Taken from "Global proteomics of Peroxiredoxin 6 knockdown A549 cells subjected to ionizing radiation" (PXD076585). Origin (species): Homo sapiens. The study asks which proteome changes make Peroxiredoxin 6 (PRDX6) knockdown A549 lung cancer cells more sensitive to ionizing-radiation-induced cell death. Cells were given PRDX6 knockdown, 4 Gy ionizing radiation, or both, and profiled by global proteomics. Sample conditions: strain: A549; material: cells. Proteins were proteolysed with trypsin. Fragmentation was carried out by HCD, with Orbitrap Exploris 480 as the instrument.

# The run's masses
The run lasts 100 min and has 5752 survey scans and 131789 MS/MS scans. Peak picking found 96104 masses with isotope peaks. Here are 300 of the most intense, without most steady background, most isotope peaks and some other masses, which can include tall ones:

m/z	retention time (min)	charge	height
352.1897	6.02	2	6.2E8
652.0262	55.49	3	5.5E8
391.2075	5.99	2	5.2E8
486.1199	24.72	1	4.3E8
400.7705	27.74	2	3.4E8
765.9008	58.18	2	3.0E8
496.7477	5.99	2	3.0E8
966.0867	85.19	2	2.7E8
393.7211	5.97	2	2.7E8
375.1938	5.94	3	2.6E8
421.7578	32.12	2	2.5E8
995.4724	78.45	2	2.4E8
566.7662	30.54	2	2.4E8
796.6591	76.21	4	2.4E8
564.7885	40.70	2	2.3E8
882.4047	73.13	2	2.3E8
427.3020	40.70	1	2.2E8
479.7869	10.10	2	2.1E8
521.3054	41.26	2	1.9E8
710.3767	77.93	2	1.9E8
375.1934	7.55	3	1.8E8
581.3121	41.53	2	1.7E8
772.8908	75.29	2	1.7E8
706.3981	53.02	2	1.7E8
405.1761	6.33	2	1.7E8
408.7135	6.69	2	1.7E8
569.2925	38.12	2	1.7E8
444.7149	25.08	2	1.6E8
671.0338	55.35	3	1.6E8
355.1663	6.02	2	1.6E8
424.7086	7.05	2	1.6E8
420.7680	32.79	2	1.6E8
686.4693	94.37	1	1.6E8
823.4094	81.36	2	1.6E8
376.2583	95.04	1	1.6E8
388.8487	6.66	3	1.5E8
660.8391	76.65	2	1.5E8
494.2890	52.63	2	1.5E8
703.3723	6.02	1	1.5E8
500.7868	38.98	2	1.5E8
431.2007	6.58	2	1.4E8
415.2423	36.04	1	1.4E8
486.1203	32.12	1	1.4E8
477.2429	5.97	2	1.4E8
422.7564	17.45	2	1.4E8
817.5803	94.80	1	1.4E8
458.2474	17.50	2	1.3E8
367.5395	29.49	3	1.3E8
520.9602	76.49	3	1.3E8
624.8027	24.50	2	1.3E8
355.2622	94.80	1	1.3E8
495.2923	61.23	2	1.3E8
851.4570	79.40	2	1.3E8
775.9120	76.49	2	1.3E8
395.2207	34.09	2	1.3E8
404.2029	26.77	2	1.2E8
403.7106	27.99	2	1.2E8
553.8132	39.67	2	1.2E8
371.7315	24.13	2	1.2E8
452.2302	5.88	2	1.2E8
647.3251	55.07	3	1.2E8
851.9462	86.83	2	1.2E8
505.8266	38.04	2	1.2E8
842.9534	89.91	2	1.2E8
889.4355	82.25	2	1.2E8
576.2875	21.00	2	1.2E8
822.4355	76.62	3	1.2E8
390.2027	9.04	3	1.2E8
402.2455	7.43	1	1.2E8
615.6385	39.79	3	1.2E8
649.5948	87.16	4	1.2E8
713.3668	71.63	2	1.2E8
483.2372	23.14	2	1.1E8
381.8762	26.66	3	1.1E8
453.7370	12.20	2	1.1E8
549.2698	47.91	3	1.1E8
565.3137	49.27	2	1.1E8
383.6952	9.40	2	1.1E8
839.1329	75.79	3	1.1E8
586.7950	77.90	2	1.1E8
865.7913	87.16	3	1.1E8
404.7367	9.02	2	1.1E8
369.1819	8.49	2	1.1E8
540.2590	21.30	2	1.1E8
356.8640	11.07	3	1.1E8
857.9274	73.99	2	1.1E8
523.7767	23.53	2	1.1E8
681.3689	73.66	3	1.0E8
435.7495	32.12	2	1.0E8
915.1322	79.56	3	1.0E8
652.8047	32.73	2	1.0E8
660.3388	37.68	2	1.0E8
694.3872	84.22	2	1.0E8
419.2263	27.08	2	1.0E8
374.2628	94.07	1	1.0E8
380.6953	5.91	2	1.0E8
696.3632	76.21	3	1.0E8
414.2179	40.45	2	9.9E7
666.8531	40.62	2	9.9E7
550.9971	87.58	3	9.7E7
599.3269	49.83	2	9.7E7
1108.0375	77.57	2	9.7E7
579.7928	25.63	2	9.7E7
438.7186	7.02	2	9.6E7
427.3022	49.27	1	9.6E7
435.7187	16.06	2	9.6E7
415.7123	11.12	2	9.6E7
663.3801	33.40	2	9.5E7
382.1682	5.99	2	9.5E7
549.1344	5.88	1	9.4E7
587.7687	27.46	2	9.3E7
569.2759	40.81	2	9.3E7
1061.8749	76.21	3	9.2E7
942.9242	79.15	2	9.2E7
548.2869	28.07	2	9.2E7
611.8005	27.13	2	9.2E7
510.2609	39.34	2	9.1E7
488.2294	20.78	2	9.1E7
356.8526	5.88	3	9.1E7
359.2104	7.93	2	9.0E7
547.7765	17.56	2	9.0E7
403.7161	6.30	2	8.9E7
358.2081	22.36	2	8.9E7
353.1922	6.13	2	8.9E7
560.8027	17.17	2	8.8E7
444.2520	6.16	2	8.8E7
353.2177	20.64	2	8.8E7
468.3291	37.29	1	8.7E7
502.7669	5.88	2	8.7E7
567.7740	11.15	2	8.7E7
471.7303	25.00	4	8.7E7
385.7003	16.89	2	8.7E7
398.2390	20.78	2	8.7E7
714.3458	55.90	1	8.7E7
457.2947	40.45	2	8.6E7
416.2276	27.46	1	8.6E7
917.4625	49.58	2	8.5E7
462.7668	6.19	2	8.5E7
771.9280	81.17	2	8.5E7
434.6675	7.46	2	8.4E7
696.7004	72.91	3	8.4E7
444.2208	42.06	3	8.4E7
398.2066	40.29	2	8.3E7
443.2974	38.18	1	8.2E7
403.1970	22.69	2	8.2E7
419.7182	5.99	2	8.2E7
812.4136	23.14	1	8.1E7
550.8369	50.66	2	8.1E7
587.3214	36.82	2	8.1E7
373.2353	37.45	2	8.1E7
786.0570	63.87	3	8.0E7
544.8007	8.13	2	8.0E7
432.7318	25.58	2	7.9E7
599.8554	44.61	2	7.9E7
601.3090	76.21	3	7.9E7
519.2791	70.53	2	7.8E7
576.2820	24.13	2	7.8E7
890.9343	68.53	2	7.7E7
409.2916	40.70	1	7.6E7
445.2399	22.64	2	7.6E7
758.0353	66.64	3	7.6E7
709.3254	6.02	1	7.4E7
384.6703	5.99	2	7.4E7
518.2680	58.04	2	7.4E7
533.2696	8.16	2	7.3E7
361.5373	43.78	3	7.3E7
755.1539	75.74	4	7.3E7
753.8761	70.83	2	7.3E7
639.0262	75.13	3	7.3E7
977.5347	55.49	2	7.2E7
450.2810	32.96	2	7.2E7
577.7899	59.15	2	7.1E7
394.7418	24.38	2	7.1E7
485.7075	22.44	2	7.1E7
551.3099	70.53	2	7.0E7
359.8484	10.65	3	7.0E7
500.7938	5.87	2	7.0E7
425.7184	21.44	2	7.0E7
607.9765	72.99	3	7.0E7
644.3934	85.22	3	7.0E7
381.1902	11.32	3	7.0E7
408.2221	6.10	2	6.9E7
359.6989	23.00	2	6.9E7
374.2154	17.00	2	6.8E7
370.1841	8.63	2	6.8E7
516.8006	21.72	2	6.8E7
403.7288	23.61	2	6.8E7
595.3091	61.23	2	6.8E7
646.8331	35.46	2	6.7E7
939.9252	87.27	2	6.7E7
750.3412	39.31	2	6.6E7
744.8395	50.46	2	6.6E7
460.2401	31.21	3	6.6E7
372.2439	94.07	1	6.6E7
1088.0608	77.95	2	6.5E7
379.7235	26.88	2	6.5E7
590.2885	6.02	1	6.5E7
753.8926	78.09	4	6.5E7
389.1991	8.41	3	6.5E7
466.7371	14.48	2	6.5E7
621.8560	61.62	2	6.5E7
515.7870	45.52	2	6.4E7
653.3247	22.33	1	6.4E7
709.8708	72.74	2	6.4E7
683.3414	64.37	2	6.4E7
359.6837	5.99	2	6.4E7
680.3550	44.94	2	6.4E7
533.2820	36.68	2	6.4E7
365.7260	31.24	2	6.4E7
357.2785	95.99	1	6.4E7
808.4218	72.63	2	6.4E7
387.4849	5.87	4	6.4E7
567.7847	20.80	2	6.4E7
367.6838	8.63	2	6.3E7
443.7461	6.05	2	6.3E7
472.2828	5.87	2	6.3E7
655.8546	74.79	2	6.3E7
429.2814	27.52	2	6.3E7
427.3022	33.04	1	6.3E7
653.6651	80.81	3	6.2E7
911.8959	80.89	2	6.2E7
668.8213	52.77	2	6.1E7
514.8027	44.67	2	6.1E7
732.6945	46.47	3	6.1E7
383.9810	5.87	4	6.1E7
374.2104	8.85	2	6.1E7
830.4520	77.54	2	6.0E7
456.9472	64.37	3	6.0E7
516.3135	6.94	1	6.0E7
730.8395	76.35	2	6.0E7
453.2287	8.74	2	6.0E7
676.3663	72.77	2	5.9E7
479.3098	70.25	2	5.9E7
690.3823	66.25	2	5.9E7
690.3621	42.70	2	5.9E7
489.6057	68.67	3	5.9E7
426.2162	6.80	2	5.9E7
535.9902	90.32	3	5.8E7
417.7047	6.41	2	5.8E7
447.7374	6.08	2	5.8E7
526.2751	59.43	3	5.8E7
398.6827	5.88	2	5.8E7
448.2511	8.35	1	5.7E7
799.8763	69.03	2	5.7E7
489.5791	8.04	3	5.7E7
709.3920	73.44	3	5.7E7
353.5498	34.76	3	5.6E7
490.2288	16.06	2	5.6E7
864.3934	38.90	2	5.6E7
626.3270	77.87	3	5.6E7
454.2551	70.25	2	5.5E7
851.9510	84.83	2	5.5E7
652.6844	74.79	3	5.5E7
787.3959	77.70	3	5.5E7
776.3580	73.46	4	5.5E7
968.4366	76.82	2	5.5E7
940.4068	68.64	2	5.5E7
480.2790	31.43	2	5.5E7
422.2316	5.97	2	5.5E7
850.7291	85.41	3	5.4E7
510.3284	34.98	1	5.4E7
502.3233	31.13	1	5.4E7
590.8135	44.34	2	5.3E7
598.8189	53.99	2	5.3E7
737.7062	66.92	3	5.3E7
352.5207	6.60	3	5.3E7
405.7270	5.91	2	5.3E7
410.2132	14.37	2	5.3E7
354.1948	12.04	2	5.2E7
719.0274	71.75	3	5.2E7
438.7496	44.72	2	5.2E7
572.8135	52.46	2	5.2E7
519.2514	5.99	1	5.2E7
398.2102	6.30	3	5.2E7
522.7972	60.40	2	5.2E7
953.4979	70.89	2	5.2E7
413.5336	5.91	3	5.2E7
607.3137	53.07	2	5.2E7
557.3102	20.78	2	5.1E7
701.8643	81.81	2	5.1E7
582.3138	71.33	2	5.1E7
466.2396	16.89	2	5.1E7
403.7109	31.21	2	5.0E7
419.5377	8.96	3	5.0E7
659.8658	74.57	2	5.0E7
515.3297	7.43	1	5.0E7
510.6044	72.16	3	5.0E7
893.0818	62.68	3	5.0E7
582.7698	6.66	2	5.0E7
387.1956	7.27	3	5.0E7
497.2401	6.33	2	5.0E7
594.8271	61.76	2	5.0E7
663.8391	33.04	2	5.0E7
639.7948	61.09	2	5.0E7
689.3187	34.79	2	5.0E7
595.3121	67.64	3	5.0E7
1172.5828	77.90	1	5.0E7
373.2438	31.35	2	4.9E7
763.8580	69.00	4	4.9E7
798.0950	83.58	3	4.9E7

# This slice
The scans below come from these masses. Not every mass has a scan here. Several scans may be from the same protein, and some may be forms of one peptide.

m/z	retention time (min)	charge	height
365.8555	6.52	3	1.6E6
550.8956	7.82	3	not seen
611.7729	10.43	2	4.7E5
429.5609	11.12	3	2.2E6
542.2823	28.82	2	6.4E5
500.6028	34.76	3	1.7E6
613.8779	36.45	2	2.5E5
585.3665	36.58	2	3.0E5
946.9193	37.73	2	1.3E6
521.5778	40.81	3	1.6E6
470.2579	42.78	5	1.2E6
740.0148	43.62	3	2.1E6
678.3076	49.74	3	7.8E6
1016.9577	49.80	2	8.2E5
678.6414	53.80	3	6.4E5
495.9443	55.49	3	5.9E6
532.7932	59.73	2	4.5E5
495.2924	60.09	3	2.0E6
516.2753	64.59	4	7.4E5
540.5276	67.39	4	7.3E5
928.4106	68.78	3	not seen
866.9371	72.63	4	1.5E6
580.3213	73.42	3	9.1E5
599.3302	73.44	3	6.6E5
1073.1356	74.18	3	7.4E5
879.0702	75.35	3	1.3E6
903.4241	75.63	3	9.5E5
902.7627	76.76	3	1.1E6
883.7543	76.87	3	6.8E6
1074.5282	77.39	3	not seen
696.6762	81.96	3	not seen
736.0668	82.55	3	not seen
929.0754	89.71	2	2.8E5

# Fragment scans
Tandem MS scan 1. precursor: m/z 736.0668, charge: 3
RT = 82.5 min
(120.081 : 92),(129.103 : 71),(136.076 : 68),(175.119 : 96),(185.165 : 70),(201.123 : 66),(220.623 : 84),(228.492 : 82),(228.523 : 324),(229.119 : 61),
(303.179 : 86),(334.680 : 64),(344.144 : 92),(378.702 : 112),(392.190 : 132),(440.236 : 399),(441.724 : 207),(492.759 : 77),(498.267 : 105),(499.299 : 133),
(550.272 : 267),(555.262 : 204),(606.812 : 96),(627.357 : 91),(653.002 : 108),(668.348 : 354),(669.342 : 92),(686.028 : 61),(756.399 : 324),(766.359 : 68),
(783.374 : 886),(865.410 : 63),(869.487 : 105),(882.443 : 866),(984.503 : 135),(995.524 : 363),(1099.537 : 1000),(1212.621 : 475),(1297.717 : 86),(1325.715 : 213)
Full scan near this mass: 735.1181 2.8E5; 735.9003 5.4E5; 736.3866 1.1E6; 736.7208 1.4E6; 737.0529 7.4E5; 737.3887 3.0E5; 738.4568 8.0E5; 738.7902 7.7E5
Ion assignments: 175.119 (y1) | 303.179 (y3) | 440.236 (y4) | 220.623 (y4++) | 555.262 (y5) | 668.348 (y6) | 334.680 (y6++)
Interpretation: HKSETDTSLIRGLVLDHGAR at M+1 (very likely, 90%)
From: T-complex protein 1 subunit zeta (CCT6A, P40227)

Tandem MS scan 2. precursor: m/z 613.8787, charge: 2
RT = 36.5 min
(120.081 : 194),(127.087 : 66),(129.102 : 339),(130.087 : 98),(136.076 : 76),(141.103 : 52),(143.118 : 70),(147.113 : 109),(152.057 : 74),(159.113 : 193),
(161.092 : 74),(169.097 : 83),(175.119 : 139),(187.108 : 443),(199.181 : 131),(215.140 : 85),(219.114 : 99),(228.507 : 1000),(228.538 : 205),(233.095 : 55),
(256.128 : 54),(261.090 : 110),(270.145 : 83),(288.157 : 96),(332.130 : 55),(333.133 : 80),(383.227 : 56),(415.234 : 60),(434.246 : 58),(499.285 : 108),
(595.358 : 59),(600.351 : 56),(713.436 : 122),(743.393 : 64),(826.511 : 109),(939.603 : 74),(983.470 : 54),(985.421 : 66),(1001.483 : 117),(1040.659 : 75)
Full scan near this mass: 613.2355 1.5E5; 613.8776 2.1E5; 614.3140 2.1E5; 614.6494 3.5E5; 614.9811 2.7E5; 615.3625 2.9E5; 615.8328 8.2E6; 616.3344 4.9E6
Ion assignments: 147.113 (y1) | 415.234 (y4) | 600.351 (y5) | 713.436 (y6) | 826.511 (y7) | 939.603 (y8) | 1040.659 (y9) | 187.108 (b2) | 288.157 (b3) | 129.102 (y1-H2O) | 130.087 (y1-NH3) | 169.097 (b2-H2O) | 270.145 (b3-H2O) | 383.227 (b4-H2O) | 159.113 (a2)
Interpretation: SVTLLIK(+57.02)GPNK (likely, 70%); alternatively other (long shot, 30%)
From: T-complex protein 1 subunit zeta (CCT6A, P40227), if the peptide is right

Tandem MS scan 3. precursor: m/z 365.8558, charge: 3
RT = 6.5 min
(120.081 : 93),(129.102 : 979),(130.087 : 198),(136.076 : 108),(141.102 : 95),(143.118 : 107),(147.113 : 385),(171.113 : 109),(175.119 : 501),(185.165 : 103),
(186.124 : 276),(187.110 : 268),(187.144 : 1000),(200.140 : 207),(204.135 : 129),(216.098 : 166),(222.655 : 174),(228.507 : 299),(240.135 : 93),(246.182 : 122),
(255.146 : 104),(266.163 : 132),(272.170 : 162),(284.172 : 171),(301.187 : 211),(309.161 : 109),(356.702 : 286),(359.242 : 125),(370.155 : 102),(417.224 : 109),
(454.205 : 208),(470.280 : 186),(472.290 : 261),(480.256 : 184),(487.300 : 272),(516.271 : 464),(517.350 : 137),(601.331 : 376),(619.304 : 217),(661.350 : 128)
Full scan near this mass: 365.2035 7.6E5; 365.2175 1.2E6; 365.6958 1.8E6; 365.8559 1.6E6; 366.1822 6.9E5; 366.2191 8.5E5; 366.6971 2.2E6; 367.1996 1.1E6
Ion assignments: 175.119 (y1) | 272.170 (y2) | 187.110 (y3++) | 470.280 (y4) | 255.146 (y2-NH3) | 454.205 (b4-H2O)
Interpretation: EGREPGPTPR (very likely, 90%)
From: Anion exchange protein 2 (SLC4A2, P04920)

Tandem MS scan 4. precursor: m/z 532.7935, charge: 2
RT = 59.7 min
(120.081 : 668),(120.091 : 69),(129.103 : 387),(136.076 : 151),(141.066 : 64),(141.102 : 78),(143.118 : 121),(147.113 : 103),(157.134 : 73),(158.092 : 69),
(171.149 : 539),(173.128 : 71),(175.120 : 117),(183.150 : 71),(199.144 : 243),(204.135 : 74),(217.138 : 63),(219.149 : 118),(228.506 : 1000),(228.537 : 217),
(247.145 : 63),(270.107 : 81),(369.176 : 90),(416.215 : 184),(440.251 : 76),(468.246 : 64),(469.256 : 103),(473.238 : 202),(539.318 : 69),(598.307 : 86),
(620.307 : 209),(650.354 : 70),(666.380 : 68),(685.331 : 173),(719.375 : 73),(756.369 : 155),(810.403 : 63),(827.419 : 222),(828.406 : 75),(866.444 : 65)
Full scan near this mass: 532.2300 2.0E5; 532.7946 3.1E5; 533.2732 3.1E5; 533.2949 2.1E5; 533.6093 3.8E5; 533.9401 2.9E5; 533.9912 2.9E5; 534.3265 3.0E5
Ion assignments: 147.113 (y1) | 416.215 (y3) | 473.238 (y4) | 620.307 (y5) | 719.375 (y6) | 866.444 (y7) | 199.144 (b2) | 129.103 (y1-H2O) | 171.149 (a2) | 120.081 (immonium F)
Interpretation: VVFVFGPD(+57.02)K (likely, 70%); alternatively other (long shot, 30%)
From: Peroxiredoxin-6 (PRDX6, P30041), if the peptide is right

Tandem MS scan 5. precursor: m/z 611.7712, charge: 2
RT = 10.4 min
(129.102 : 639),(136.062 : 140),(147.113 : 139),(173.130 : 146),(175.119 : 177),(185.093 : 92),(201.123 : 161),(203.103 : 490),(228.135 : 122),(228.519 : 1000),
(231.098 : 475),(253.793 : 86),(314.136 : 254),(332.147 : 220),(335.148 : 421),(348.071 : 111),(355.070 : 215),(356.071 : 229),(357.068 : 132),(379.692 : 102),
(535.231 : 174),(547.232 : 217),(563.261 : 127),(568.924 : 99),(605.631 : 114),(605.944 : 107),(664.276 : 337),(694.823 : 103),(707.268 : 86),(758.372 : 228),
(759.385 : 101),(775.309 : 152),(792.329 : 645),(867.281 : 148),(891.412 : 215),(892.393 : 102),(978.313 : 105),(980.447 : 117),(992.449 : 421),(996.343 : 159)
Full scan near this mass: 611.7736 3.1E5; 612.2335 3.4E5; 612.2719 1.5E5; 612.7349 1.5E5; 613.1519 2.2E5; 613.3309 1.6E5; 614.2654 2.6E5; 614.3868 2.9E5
Ion assignments: 175.119 (y1) | 535.231 (y4) | 664.276 (y5) | 792.329 (y6) | 891.412 (y7) | 992.449 (y8) | 231.098 (b2) | 332.147 (b3) | 775.309 (y6-NH3) | 314.136 (b3-H2O) | 203.103 (a2)
Interpretation: TETVQEAC(+57.02)ER (near certain, 99%)
From: DNA fragmentation factor subunit alpha (DFFA, O00273)

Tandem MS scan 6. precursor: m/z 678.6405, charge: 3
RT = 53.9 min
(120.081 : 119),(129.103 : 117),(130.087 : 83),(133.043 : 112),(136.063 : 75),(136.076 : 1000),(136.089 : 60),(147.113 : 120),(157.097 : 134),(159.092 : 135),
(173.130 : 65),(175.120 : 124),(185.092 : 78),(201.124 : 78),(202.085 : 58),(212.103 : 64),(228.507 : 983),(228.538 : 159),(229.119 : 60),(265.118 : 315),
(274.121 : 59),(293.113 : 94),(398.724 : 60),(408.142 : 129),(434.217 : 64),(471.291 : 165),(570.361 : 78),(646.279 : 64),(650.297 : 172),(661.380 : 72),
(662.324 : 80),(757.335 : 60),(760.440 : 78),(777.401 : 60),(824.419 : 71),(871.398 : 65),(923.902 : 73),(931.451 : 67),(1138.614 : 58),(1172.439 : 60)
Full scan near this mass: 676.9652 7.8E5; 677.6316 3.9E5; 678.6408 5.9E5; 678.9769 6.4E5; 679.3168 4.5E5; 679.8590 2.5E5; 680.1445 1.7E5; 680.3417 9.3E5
Ion assignments: 147.113 (y1) | 471.291 (y4) | 570.361 (y5) | 931.451 (y8) | 757.335 (y13++) | 871.398 (y15++) | 293.113 (b2) | 408.142 (b3) | 129.103 (y1-H2O) | 130.087 (y1-NH3) | 265.118 (a2) | 133.043 (immonium C(cam)) | 136.076 (immonium Y)
Interpretation: YEDIC(+57.02)PSTHN(+0.98)MDVPNIK (very likely, 85%); alternatively other (long shot, 15%)
From: Eukaryotic translation initiation factor 5A-1 (EIF5A, P63241) (or a close relative)

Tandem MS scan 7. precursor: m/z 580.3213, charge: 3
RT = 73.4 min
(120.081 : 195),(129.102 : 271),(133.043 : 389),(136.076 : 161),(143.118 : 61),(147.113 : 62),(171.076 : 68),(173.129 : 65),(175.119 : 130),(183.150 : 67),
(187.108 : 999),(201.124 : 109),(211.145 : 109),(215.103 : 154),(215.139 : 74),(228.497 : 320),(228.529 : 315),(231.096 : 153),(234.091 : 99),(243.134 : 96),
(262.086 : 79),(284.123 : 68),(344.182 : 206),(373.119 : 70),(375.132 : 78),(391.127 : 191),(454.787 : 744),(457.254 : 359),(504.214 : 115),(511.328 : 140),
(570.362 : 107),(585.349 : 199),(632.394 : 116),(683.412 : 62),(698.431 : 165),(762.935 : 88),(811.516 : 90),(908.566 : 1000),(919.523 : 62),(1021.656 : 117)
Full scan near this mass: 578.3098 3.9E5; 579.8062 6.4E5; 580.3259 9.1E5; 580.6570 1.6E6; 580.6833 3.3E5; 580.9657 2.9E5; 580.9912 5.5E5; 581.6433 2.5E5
Ion assignments: 175.119 (y1) | 457.254 (y4) | 585.349 (y5) | 698.431 (y6) | 811.516 (y7) | 908.566 (y8) | 454.787 (y8++) | 1021.656 (y9) | 511.328 (y9++) | 632.394 (y11++) | 762.935 (y13++) | 215.103 (b2) | 375.132 (b3) | 187.108 (a2) | 183.150 (LP-CO internal) | 211.145 (LP internal) | 215.139 (EL-CO internal) | 231.096 (TE internal) | 234.091 (C(+57.02)T-CO internal) | 243.134 (EL internal) | 262.086 (C(+57.02)T internal) | 344.182 (TEL internal) | 373.119 (C(+57.02)TE-H2O internal) | 391.127 (C(+57.02)TE internal) | 504.214 (C(+57.02)TEL internal) | 133.043 (immonium C(cam))
Interpretation: DVC(+57.02)TELLPLIKPQGR (near certain, 99%)
From: Carbonyl reductase [NADPH] 1 (CBR1, P16152)

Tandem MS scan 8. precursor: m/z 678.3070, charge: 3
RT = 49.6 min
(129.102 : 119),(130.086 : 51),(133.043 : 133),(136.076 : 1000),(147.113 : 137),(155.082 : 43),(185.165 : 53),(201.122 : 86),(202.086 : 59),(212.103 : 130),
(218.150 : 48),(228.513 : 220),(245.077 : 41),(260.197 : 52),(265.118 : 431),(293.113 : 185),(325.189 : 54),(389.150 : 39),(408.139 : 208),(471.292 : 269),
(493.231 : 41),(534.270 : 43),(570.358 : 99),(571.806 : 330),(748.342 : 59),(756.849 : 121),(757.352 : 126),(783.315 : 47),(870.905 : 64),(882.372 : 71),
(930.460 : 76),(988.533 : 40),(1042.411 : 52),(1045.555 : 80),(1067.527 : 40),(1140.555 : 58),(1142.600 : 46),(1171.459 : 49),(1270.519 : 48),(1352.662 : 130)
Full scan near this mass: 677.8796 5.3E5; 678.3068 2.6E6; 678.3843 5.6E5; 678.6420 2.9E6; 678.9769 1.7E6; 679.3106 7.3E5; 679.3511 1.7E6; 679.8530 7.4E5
Compared with scan 6, the neutral mass is about 1.00 Da lighter. Shared peaks include scan 6's b2, b3, y1, y4 and y5. Moved by the same mass, divided by the ion's charge: that scan's y13++ to 756.849, y15++ to 870.905.
Ion assignments: 147.113 (y1) | 260.197 (y2) | 471.292 (y4) | 570.358 (y5) | 1067.527 (y9) | 534.270 (y9++) | 1352.662 (y12) | 756.849 (y13++) | 870.905 (y15++) | 293.113 (b2) | 408.139 (b3) | 129.102 (y1-H2O) | 130.086 (y1-NH3) | 748.342 (y13-NH3++) | 265.118 (a2) | 212.103 (PN internal) | 245.077 (ED internal) | 325.189 (PNI internal) | 389.150 (DIC(+57.02) internal) | 133.043 (immonium C(cam)) | 136.076 (immonium Y) | 757.352 (y13++ 13C)
Interpretation: YEDIC(+57.02)PSTHNMDVPNIK (near certain, 99%)
From: Eukaryotic translation initiation factor 5A-1 (EIF5A, P63241) (or a close relative)

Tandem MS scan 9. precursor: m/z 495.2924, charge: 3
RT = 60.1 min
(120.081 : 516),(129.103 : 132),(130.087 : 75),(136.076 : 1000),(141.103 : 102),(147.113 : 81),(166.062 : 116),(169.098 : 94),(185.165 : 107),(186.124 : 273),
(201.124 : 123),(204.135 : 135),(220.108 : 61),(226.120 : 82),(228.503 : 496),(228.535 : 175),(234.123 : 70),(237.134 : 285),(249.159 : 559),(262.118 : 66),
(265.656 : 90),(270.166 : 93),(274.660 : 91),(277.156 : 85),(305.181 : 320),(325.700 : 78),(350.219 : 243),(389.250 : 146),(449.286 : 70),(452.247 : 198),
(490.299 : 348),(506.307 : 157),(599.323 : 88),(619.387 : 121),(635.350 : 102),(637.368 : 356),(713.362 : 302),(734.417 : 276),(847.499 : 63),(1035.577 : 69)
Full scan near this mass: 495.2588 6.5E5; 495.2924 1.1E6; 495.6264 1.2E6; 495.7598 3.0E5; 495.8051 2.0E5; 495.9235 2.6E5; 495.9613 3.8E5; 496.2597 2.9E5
Ion assignments: 147.113 (y1) | 389.250 (y3) | 490.299 (y4) | 637.368 (y5) | 1035.577 (y9) | 237.134 (b2) | 350.219 (b3) | 449.286 (b4) | 506.307 (b5) | 619.387 (b6) | 734.417 (b7) | 847.499 (b8) | 129.103 (y1-H2O) | 130.087 (y1-NH3) | 120.081 (immonium F)
Interpretation: VHLVGIDIFTGK(+57.02)K (likely, 70%); alternatively other (long shot, 30%)
From: Eukaryotic translation initiation factor 5A-1 (EIF5A, P63241) (or a close relative), if the peptide is right

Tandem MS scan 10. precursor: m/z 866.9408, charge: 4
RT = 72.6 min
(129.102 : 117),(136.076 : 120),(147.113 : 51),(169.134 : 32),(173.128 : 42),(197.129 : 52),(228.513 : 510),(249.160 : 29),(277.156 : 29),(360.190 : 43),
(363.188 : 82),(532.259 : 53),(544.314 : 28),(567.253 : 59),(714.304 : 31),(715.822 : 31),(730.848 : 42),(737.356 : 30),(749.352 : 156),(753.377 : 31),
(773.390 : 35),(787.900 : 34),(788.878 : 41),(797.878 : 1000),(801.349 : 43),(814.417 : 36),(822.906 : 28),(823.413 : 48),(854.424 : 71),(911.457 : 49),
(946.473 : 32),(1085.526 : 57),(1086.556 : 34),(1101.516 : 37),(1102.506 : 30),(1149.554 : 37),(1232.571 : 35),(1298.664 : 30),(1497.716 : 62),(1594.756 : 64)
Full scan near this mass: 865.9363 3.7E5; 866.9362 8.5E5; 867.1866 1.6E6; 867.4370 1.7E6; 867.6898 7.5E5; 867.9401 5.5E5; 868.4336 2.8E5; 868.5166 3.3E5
Ion assignments: 147.113 (y1) | 363.188 (y3) | 1085.526 (y10) | 1497.716 (y14) | 749.352 (y14++) | 1594.756 (y15) | 797.878 (y15++) | 532.259 (y15+++) | 854.424 (y16++) | 946.473 (y18++) | 1101.516 (b11) | 730.848 (b14++) | 822.906 (b16++) | 129.102 (y1-H2O) | 360.190 (y6-H2O++) | 788.878 (y15-H2O++) | 169.134 (PV-CO internal) | 197.129 (PV internal) | 249.160 (YL-CO internal) | 277.156 (YL internal) | 544.314 (PVYLA internal) | 136.076 (immonium Y) | 823.413 (b16++ 13C)
Interpretation: ATKSPEEGAETPVYLALLPPDAEGPHGQFVSEK (very likely, 90%)
From: Carbonyl reductase [NADPH] 1 (CBR1, P16152)

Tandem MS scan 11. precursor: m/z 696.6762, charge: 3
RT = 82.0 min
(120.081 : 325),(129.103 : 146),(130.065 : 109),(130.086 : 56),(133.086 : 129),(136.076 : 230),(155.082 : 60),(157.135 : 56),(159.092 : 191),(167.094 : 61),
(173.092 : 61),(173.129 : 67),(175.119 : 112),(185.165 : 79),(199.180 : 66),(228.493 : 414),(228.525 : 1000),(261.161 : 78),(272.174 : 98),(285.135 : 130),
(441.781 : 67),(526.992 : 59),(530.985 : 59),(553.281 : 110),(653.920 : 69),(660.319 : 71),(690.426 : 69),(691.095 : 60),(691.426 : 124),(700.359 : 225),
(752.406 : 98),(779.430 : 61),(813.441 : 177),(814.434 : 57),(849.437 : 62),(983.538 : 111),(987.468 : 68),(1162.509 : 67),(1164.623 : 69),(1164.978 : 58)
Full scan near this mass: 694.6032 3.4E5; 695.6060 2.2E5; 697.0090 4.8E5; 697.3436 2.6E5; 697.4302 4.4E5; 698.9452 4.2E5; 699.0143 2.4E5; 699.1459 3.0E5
Ion assignments: 175.119 (y1) | 272.174 (y2) | 553.281 (y4) | 700.359 (y5) | 813.441 (y6) | 983.538 (y8) | 285.135 (b2) | 660.319 (b5) | 1162.509 (b10) | 120.081 (immonium F) | 159.092 (immonium W)
Interpretation: FHDFLGDSWGILFSH(+57.02)PR (likely, 75%); alternatively other (long shot, 25%)
From: Peroxiredoxin-6 (PRDX6, P30041), if the peptide is right

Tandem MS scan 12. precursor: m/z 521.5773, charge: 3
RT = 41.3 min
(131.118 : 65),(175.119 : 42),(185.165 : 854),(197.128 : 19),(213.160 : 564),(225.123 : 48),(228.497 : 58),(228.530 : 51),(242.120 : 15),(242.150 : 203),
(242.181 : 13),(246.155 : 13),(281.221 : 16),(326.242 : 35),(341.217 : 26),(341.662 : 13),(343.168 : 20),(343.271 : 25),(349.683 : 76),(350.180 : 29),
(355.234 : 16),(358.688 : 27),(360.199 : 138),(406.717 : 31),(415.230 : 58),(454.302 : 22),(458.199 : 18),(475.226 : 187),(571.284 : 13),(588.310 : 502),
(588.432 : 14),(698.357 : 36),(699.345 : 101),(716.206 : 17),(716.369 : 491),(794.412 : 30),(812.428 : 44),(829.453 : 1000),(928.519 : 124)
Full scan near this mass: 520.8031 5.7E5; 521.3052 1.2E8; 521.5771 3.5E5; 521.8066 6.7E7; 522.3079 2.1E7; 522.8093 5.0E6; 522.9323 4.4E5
Ion assignments: 175.119 (y1) | 360.199 (y4) | 475.226 (y5) | 716.369 (b7) | 358.688 (b7++) | 343.168 (y4-NH3) | 458.199 (y5-NH3) | 698.357 (b7-H2O) | 349.683 (b7-H2O++)
Interpretation: SRAGRGMEWGDAGGR (likely, 70%); alternatively other (long shot, 30%)
From: Isoform 2 of Uncharacterized protein ZSWIM9 (ZSWIM9, Q86XI8-2), if the peptide is right
Likely co-fragmented peptide: IVLQIDNAR [z=2] - 213.160 (b2) | 246.155 (y2) | 326.242 (b3) | 454.302 (b4) | 588.310 (y5) | 829.453 (y7) | 928.519 (y8)

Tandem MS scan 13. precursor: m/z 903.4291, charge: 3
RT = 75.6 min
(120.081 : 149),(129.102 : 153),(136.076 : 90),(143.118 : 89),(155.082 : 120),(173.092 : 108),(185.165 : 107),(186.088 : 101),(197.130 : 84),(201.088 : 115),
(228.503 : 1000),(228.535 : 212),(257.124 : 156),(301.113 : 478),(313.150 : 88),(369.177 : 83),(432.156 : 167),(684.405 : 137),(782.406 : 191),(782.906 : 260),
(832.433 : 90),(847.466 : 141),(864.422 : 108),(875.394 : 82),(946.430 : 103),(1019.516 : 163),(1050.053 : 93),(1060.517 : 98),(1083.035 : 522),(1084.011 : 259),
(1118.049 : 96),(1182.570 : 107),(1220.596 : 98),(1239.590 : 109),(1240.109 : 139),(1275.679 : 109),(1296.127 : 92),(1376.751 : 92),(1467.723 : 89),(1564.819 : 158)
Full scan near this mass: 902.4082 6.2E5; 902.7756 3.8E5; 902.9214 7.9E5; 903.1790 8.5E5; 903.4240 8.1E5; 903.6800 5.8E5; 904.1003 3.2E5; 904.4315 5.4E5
Ion assignments: no assignments
Interpretation: no peptide assigned

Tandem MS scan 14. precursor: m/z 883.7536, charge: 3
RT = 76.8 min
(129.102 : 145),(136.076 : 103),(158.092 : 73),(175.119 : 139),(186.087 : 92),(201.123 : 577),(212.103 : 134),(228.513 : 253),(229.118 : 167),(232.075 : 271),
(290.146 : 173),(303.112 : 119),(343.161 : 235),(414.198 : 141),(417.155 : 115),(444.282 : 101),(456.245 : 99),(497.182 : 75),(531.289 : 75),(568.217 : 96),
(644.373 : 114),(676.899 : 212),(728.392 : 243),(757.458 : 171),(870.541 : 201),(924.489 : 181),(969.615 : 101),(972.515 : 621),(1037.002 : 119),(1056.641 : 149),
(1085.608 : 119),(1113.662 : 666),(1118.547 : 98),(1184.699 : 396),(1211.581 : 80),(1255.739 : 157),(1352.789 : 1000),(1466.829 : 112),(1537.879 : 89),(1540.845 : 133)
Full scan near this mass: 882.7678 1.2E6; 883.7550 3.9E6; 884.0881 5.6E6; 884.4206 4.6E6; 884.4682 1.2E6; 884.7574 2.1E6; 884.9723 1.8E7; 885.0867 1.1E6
Ion assignments: 175.119 (y1) | 290.146 (y2) | 728.392 (y6) | 972.515 (y8) | 1085.608 (y9) | 1540.845 (y13) | 1037.002 (y17++) | 229.118 (b2) | 343.161 (b3) | 414.198 (b4) | 158.092 (y1-NH3) | 201.123 (a2) | 456.245 (PTEK internal) | 136.076 (immonium Y)
Interpretation: DINAYNC(+57.02)EEPTEKLPFPIIDDR (very likely, 90%)
From: Peroxiredoxin-6 (PRDX6, P30041)

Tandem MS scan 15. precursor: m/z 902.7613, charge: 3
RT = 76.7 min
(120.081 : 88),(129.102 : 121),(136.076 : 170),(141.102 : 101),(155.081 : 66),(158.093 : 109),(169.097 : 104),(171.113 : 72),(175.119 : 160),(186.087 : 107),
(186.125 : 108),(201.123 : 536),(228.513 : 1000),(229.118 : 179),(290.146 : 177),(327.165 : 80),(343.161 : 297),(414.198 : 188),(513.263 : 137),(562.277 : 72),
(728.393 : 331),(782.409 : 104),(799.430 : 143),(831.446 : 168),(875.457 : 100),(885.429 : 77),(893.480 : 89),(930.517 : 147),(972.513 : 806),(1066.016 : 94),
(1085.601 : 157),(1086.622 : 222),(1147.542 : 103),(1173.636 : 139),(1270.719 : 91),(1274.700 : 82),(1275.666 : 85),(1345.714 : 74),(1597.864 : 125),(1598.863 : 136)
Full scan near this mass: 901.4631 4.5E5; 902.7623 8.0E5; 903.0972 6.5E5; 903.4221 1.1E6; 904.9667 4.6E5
Against scan 14, the neutral mass is about 57.02 Da heavier. The peaks in common include scan 14's b2, b3, b4, y1, y2, y6, y8 and y9. Moved by the same mass: that scan's y13 to 1597.864.
Ion assignments: 175.119 (y1) | 290.146 (y2) | 728.393 (y6) | 875.457 (y7) | 972.513 (y8) | 1085.601 (y9) | 1270.719 (y10) | 1597.864 (y13) | 799.430 (y13++) | 229.118 (b2) | 343.161 (b3) | 414.198 (b4) | 158.093 (y1-NH3) | 201.123 (a2) | 186.087 (NA internal) | 513.263 (PTEK(+57.02) internal) | 120.081 (immonium F) | 136.076 (immonium Y) | 1598.863 (y13 13C)
Interpretation: DINAYNC(+57.02)EEPTEK(+57.02)LPFPIIDDR (very likely, 85%); alternatively other (long shot, 15%)
From: Peroxiredoxin-6 (PRDX6, P30041)

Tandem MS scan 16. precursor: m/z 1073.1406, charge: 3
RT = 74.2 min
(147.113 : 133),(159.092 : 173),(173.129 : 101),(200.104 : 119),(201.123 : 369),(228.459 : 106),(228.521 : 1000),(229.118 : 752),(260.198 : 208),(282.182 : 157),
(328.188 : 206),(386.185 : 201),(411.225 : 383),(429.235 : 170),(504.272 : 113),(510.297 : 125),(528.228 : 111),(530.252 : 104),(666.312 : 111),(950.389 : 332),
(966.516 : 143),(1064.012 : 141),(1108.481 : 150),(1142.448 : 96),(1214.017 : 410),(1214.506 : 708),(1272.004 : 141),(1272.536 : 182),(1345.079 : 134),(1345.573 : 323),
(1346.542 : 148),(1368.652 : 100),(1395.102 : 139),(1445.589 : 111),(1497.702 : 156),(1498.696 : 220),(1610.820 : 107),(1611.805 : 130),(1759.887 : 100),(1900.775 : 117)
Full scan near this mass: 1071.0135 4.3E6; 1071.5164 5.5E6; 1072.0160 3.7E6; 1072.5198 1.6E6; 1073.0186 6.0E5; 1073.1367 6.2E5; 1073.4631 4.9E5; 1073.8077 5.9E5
Ion assignments: 147.113 (y1) | 260.198 (y2) | 504.272 (y4) | 950.389 (y16++) | 1214.017 (y21++) | 1345.079 (y23++) | 229.118 (b2) | 328.188 (b3) | 429.235 (b4) | 411.225 (b4-H2O) | 510.297 (b5-H2O) | 201.123 (a2) | 528.228 (PDSLD internal) | 1345.573 (y23++ 13C)
Interpretation: VEVTVFDPDSLDPDRC(+57.02)ESC(+57.02)YGAEAEDIK at M+1 (long shot, 25%); alternatively other (likely, 75%)
From: Endoplasmic reticulum-Golgi intermediate compartment protein 3 (ERGIC3, Q9Y282), if the peptide is right

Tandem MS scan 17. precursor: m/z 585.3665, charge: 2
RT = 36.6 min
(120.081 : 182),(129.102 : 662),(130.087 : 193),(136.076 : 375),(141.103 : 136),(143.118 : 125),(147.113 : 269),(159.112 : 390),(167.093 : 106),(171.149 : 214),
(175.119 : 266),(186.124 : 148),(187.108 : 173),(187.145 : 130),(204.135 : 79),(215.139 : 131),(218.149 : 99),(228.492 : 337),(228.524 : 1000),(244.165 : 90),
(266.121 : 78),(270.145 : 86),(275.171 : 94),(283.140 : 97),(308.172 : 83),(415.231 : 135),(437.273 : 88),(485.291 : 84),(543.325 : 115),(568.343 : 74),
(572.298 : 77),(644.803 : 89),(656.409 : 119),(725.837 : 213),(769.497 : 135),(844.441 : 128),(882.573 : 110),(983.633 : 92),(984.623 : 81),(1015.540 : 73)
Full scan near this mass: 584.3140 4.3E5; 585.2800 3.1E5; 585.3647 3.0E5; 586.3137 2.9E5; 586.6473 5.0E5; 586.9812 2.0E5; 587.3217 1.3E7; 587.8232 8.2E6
Ion assignments: 147.113 (y1) | 415.231 (y4) | 543.325 (y5) | 656.409 (y6) | 769.497 (y7) | 882.573 (y8) | 983.633 (y9) | 187.108 (b2) | 129.102 (y1-H2O) | 130.087 (y1-NH3) | 270.145 (b3-H2O) | 159.112 (a2)
Interpretation: SVTLLIKGPNK (near certain, 99%)
From: T-complex protein 1 subunit zeta (CCT6A, P40227)

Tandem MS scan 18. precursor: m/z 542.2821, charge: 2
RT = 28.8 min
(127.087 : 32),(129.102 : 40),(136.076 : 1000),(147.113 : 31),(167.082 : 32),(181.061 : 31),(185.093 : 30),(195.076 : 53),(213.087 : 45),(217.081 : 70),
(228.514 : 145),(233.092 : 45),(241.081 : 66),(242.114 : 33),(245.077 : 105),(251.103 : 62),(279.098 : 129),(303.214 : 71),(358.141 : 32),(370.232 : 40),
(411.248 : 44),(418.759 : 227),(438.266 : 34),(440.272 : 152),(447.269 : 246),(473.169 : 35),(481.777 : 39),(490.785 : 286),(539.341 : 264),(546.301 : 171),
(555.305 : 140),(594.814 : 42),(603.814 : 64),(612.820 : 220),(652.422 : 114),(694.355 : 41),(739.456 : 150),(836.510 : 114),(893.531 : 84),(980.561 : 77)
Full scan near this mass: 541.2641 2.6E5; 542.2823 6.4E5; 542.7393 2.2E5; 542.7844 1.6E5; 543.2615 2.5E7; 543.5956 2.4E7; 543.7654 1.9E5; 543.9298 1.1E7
Ion assignments: 245.077 (b2) | 411.248 (y8-H2O++) | 217.081 (a2)
Interpretation: EDSKGLAAHR (toss-up, 50%); alternatively other (toss-up, 50%)
From: Smoothelin (SMTN, P53814), if the peptide is right

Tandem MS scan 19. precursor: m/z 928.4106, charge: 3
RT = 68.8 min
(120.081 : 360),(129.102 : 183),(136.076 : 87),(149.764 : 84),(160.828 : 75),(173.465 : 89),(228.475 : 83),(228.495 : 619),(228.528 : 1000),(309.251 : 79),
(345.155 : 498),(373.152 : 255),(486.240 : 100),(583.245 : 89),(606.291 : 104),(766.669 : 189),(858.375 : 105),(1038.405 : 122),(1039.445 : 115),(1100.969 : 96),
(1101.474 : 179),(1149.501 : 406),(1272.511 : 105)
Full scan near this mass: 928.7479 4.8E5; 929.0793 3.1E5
Ion assignments: 583.245 (y4) | 1038.405 (y9) | 1272.511 (y11) | 1149.501 (y22++) | 373.152 (b4) | 486.240 (b5) | 1100.969 (b23++) | 129.102 (y1-H2O) | 120.081 (immonium F) | 1101.474 (b23++ 13C)
Interpretation: (-17.03)-QGGFLPGGGSLHSTMTPHGPDADC(+57.02)FEK (toss-up, 60%); alternatively other (toss-up, 40%)
From: Homogentisate 1,2-dioxygenase (HGD, Q93099), if the peptide is right

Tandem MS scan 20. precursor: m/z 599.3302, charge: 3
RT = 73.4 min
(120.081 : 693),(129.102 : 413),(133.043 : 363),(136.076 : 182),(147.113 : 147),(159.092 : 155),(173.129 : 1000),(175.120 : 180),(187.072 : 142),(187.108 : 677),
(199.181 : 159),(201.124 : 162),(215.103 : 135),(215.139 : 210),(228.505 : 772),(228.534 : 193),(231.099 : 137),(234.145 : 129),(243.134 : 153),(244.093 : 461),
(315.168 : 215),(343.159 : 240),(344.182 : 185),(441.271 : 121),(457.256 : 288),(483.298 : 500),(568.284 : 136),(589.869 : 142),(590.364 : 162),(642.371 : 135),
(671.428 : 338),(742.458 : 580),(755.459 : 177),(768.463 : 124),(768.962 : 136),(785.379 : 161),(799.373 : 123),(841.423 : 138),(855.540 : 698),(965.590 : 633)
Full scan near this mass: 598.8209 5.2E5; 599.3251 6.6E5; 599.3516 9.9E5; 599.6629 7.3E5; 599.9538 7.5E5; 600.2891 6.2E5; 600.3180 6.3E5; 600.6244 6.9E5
Ion assignments: 175.120 (y1) | 457.256 (y4) | 642.371 (y5) | 755.459 (y6) | 965.590 (y8) | 483.298 (y8++) | 215.103 (b2) | 187.108 (a2) | 344.182 (TEL internal) | 133.043 (immonium C(cam))
Interpretation: DVC(+57.02)TELLPLIK(+57.02)PQGR (toss-up, 40%); alternatively other (toss-up, 60%)
From: Carbonyl reductase [NADPH] 1 (CBR1, P16152), if the peptide is right

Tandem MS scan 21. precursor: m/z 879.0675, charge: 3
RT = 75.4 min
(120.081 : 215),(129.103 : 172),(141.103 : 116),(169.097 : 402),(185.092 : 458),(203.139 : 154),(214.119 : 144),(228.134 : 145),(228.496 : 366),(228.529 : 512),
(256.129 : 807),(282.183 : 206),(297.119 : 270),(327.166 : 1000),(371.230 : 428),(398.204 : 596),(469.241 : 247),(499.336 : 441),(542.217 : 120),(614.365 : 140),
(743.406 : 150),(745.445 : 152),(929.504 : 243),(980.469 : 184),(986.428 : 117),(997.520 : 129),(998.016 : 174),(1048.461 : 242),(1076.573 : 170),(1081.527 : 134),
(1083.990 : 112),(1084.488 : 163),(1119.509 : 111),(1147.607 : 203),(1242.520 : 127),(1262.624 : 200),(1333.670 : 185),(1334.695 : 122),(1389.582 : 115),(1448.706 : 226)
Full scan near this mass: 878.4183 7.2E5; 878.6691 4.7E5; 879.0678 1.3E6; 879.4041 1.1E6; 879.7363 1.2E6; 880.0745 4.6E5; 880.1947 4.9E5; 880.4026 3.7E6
Ion assignments: 499.336 (y4) | 614.365 (y5) | 743.406 (y6) | 929.504 (y8) | 1076.573 (y9) | 1147.607 (y10) | 1333.670 (y12) | 1448.706 (y13) | 1048.461 (y19++) | 1083.990 (y20++) | 1119.509 (y21++) | 185.092 (b2) | 256.129 (b3) | 327.166 (b4) | 398.204 (b5) | 469.241 (b6) | 129.103 (y1-H2O) | 228.134 (a3) | 214.119 (AAA internal) | 120.081 (immonium F) | 1084.488 (y20++ 13C)
Interpretation: (+42.01)-AAAAAAAGDSDSWDADAFSVEDPVRK (near certain, 99%)
From: Eukaryotic translation initiation factor 3 subunit J (EIF3J, O75822)

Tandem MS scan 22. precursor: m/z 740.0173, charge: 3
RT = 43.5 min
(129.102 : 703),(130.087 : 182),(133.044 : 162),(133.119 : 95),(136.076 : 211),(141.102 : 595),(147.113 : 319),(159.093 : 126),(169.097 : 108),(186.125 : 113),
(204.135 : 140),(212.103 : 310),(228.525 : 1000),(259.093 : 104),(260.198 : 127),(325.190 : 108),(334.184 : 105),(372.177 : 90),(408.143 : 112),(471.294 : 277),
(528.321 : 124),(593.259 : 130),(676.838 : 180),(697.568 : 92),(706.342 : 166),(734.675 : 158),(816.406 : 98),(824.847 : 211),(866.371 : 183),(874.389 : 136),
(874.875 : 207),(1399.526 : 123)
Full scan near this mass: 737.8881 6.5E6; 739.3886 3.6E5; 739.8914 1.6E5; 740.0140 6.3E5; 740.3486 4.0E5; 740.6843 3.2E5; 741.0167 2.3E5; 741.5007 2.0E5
Ion assignments: 147.113 (y1) | 260.198 (y2) | 471.294 (y4) | 676.838 (y12++) | 186.125 (b1) | 593.259 (b4) | 706.342 (b5) | 866.371 (b6) | 824.847 (b13++) | 874.389 (b14++) | 129.102 (y1-H2O) | 130.087 (y1-NH3) | 325.190 (PNI internal) | 408.143 (YED internal) | 133.044 (immonium C(cam)) | 136.076 (immonium Y)
Interpretation: (+57.02)-KYEDIC(+57.02)PSTHNMDVPNIK (long shot, 25%); alternatively K(+57.02)YEDIC(+57.02)PSTHNMDVPNIK (long shot, 15%); alternatively other (toss-up, 60%)
The fragments leave the site open.
From: Eukaryotic translation initiation factor 5A-1 (EIF5A, P63241) (or a close relative), if the peptide is right

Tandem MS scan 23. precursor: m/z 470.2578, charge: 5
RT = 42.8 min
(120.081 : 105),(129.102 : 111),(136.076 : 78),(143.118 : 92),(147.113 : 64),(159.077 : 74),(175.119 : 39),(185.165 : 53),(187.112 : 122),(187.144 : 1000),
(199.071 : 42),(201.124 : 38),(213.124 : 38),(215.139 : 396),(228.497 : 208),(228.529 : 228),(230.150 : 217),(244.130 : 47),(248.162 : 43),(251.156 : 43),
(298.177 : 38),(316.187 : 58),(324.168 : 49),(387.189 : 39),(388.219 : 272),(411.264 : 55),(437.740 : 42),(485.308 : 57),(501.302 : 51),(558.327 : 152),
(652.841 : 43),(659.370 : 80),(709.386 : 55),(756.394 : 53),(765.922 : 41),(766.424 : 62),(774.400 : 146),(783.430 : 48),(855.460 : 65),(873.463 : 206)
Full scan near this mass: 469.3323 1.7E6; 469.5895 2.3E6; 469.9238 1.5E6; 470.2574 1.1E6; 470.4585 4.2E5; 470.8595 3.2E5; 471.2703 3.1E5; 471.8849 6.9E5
Ion assignments: 175.119 (y1) | 324.168 (y5++) | 652.841 (b11++) | 709.386 (b12++) | 765.922 (b13++) | 136.076 (immonium Y) | 766.424 (b13++ 13C)
Interpretation: RLHEVGRTEPELLVAHAYTR (very likely, 90%)
From: Heme oxygenase 1 (HMOX1, P09601)

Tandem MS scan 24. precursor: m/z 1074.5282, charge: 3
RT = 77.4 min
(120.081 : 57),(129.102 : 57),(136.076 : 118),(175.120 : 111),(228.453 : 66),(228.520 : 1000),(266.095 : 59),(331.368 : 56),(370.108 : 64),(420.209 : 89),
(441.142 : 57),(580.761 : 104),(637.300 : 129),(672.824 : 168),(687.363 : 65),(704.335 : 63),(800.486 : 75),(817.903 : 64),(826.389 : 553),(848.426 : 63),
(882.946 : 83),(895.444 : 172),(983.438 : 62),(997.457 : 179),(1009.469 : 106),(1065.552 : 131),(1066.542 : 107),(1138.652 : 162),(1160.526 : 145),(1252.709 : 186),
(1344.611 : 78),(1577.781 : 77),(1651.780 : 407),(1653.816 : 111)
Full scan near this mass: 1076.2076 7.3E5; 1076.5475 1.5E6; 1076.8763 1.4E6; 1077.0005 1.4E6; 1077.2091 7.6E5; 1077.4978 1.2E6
Ion assignments: 420.209 (y3) | 1651.780 (y15) | 826.389 (y15++) | 882.946 (y16++) | 997.457 (b10) | 1160.526 (b11) | 1344.611 (b13) | 129.102 (y1-H2O) | 120.081 (immonium F) | 136.076 (immonium Y)
Interpretation: SPEEGAETPVYLALLPPDAEGPHGQFVSE(+57.02)K (long shot, 25%); alternatively other (likely, 75%)
From: Carbonyl reductase [NADPH] 1 (CBR1, P16152), if the peptide is right

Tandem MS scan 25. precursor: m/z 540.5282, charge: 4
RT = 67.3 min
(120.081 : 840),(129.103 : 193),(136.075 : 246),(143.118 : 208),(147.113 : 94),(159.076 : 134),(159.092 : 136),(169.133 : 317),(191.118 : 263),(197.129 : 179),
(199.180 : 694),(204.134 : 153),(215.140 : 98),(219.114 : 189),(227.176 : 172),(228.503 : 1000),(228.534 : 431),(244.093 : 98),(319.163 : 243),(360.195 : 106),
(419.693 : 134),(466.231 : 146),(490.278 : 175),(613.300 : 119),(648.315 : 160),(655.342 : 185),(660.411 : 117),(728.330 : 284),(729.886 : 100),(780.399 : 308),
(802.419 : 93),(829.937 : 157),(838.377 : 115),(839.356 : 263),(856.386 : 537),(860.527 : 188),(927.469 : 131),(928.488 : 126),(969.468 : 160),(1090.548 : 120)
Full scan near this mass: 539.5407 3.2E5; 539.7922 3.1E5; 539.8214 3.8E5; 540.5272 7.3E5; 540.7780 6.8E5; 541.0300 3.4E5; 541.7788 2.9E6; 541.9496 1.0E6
Ion assignments: 780.399 (y6) | 927.469 (y7) | 1090.548 (y8) | 655.342 (b6) | 802.419 (b7) | 319.163 (b6-H2O++) | 729.886 (b13-H2O++) | 360.195 (PVY internal) | 120.081 (immonium F) | 136.075 (immonium Y)
Interpretation: NKESPVFAPVYFPEELHR (very likely, 90%)
From: Heme oxygenase 1 (HMOX1, P09601)

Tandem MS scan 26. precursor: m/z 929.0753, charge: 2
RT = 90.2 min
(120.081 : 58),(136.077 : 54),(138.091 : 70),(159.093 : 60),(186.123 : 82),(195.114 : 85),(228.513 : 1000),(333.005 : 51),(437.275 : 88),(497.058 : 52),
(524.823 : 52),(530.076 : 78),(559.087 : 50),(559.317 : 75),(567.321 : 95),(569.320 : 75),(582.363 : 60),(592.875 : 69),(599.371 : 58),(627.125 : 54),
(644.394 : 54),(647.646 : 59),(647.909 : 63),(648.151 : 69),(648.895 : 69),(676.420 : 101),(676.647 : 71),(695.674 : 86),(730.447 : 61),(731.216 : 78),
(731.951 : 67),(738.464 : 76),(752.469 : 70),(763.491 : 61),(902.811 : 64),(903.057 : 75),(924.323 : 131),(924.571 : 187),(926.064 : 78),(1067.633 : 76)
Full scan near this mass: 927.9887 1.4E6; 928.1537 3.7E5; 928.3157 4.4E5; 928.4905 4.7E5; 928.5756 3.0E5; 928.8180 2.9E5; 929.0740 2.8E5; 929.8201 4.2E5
Ion assignments: 752.469 (b6) | 924.571 (b8) | 136.077 (immonium Y)
Interpretation: LRLQQLATLIQKIYR (toss-up, 60%); alternatively other (toss-up, 40%)
From: Unconventional myosin-Ia (MYO1A, Q9UBC5), if the peptide is right

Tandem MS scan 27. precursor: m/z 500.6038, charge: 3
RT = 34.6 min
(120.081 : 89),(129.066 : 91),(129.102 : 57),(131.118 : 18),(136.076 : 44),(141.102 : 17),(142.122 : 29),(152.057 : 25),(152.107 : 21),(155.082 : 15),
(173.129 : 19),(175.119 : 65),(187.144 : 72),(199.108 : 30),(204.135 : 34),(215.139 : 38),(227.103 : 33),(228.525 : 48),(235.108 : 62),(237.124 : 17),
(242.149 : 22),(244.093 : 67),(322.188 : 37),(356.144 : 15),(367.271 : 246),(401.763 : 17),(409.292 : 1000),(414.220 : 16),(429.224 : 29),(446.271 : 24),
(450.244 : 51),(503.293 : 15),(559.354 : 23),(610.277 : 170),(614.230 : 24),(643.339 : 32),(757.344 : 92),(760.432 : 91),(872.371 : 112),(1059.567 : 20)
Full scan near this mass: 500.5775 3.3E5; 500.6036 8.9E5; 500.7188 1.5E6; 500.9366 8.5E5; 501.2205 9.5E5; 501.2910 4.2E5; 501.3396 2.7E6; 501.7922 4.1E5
Ion assignments: 446.271 (y3) | 559.354 (y4) | 1059.567 (y8) | 643.339 (y10++) | 429.224 (y10+++) | 215.139 (b2) | 129.102 (y1-H2O) | 187.144 (a2)
Interpretation: LTPEEEEILNK(+57.02)K (long shot, 30%); alternatively LTPEEEEILNKK(+57.02) (long shot, 5%); alternatively other (likely, 65%)
The fragments leave the site open.
From: Small ribosomal subunit protein eS8 (RPS8, P62241), if the peptide is right

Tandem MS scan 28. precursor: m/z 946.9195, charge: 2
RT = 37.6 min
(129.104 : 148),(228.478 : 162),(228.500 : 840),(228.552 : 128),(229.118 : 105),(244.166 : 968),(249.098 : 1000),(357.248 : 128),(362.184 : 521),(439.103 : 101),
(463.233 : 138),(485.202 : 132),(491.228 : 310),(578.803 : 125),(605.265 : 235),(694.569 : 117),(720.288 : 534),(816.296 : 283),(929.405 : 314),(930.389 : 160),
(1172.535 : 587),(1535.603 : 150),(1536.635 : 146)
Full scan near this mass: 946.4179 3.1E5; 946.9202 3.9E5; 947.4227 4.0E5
Ion assignments: 357.248 (y3) | 1535.603 (b11) | 129.104 (y1-H2O)
Interpretation: C(+57.02)LDENYHKC(+57.02)WEPLK at M+1 (toss-up, 45%); alternatively C(+57.02)LDEN(+0.98)YHKC(+57.02)WEPLK (long shot, 15%); alternatively other (toss-up, 40%)
The extra dalton could be deamidation or an isotope peak.
From: Homogentisate 1,2-dioxygenase (HGD, Q93099), if the peptide is right

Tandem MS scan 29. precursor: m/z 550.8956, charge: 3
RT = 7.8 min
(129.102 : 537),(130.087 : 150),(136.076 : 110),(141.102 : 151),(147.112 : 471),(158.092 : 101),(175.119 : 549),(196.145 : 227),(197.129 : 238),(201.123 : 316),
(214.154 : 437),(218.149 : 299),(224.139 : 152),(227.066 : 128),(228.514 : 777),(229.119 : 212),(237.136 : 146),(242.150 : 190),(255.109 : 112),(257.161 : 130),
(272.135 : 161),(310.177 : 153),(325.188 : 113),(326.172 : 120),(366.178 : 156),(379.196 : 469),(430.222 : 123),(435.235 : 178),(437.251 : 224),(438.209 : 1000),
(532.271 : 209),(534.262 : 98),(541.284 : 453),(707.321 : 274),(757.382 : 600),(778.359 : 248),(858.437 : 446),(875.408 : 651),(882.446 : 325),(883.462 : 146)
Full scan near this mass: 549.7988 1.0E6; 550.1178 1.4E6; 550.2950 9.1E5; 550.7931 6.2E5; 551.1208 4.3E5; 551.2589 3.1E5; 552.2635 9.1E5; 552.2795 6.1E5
Ion assignments: no assignments
Interpretation: no reliable match

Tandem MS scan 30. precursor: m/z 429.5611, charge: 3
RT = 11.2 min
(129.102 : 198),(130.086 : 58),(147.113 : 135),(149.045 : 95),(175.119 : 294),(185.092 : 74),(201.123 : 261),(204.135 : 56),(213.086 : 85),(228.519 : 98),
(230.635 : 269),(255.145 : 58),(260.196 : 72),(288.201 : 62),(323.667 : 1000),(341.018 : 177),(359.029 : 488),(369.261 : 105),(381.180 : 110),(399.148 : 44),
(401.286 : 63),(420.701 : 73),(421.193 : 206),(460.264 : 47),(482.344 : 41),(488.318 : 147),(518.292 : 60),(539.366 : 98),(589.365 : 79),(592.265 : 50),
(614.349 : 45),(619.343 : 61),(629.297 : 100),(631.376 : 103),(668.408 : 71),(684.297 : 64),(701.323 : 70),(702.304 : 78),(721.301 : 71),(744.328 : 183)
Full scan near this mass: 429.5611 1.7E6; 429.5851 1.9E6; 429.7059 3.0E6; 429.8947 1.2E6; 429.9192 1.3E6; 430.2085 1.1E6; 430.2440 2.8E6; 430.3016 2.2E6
Ion assignments: 175.119 (y1) | 288.201 (y2) | 401.286 (y3) | 488.318 (y4) | 589.365 (y5)
Interpretation: HKSETDTSLIR (very likely, 90%)
From: T-complex protein 1 subunit zeta (CCT6A, P40227)

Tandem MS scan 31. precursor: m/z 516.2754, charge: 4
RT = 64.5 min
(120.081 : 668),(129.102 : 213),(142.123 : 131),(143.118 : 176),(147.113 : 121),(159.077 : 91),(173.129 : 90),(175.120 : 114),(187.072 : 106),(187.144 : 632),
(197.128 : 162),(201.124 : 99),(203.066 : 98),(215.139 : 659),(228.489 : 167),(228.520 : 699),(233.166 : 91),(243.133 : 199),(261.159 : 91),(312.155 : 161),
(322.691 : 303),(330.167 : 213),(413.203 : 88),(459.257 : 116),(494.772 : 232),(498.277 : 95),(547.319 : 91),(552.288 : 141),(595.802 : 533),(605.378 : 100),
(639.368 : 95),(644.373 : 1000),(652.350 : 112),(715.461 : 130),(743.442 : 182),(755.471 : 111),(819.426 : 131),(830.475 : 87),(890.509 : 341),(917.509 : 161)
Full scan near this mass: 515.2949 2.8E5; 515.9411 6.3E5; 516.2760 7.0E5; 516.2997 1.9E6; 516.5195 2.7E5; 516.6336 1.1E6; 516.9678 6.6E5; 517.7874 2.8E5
Ion assignments: 175.120 (y1) | 715.461 (y5) | 830.475 (y6) | 595.802 (y10++) | 652.350 (y11++) | 552.288 (b11++) | 413.203 (b4-H2O)
Interpretation: KMGNLSQLSSGEDKWLLR (very likely, 90%)
From: Nuclear receptor coactivator 4 (NCOA4, Q13772)
Likely co-fragmented peptide: LTLDTIFVPNTGKK [z=3] - 147.113 (y1) | 215.139 (b2) | 547.319 (y5) | 644.373 (y6) | 743.442 (y7) | 890.509 (y8)

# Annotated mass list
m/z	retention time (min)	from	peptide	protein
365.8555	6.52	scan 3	EGREPGPTPR	SLC4A2
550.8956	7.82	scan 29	unknown	-
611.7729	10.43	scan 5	TETVQEAC(+57.02)ER	DFFA
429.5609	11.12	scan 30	HKSETDTSLIR	CCT6A
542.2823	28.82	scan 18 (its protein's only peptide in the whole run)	EDSKGLAAHR (uncertain)	SMTN, if the peptide is right (rests on one peptide)
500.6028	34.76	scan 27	LTPEEEEILNK(+57.02)K (only a guess)	RPS8, if the peptide is right
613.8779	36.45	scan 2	SVTLLIK(+57.02)GPNK (uncertain)	CCT6A, if the peptide is right
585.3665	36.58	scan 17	SVTLLIKGPNK	CCT6A
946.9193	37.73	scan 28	C(+57.02)LDENYHKC(+57.02)WEPLK at M+1 (only a guess)	HGD, if the peptide is right
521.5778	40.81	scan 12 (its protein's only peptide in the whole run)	SRAGRGMEWGDAGGR (uncertain)	ZSWIM9, if the peptide is right (rests on one peptide)
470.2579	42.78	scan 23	RLHEVGRTEPELLVAHAYTR	HMOX1
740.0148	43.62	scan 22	(+57.02)-KYEDIC(+57.02)PSTHNMDVPNIK (only a guess)	EIF5A (or a close relative), if the peptide is right
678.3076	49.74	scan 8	YEDIC(+57.02)PSTHNMDVPNIK	EIF5A (or a close relative)
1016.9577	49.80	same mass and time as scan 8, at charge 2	YEDIC(+57.02)PSTHNMDVPNIK	EIF5A (or a close relative)
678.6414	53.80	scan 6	YEDIC(+57.02)PSTHN(+0.98)MDVPNIK	EIF5A (or a close relative)
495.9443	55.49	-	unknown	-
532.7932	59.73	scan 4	VVFVFGPD(+57.02)K (uncertain)	PRDX6, if the peptide is right
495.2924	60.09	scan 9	VHLVGIDIFTGK(+57.02)K (uncertain)	EIF5A (or a close relative), if the peptide is right
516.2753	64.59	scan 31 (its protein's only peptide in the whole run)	KMGNLSQLSSGEDKWLLR	NCOA4 (rests on one peptide)
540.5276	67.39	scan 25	NKESPVFAPVYFPEELHR	HMOX1
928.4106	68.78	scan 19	(-17.03)-QGGFLPGGGSLHSTMTPHGPDADC(+57.02)FEK (uncertain)	HGD, if the peptide is right
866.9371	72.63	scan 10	ATKSPEEGAETPVYLALLPPDAEGPHGQFVSEK	CBR1
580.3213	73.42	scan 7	DVC(+57.02)TELLPLIKPQGR	CBR1
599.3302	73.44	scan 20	DVC(+57.02)TELLPLIK(+57.02)PQGR (only a guess)	CBR1, if the peptide is right
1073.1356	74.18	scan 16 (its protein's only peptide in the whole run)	VEVTVFDPDSLDPDRC(+57.02)ESC(+57.02)YGAEAEDIK at M+1 (only a guess)	ERGIC3, if the peptide is right (rests on one peptide)
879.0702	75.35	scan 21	(+42.01)-AAAAAAAGDSDSWDADAFSVEDPVRK	EIF3J
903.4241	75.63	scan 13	unknown	-
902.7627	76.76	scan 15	DINAYNC(+57.02)EEPTEK(+57.02)LPFPIIDDR	PRDX6
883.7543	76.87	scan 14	DINAYNC(+57.02)EEPTEKLPFPIIDDR	PRDX6
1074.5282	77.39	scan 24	SPEEGAETPVYLALLPPDAEGPHGQFVSE(+57.02)K (only a guess)	CBR1, if the peptide is right
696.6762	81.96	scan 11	FHDFLGDSWGILFSH(+57.02)PR (uncertain)	PRDX6, if the peptide is right
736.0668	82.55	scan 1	HKSETDTSLIRGLVLDHGAR at M+1	CCT6A
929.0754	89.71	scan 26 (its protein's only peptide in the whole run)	LRLQQLATLIQKIYR (uncertain)	MYO1A, if the peptide is right (rests on one peptide)

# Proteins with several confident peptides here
- Scans 1, 17 and 30: 3 peptides of T-complex protein 1 subunit zeta (CCT6A, P40227). These scans cover residues 198-217 and 371-381 of its 531 residues. Scan 2 may belong here too.
- Scans 7 and 10: 2 peptides of Carbonyl reductase [NADPH] 1 (CBR1, P16152). These scans cover residues 120-134 and 240-272 of its 277 residues. Scans 20 and 24 may belong here too.
- Scans 23 and 25: 2 peptides of Heme oxygenase 1 (HMOX1, P09601). These scans cover residues 68-85 and 117-136 of its 288 residues.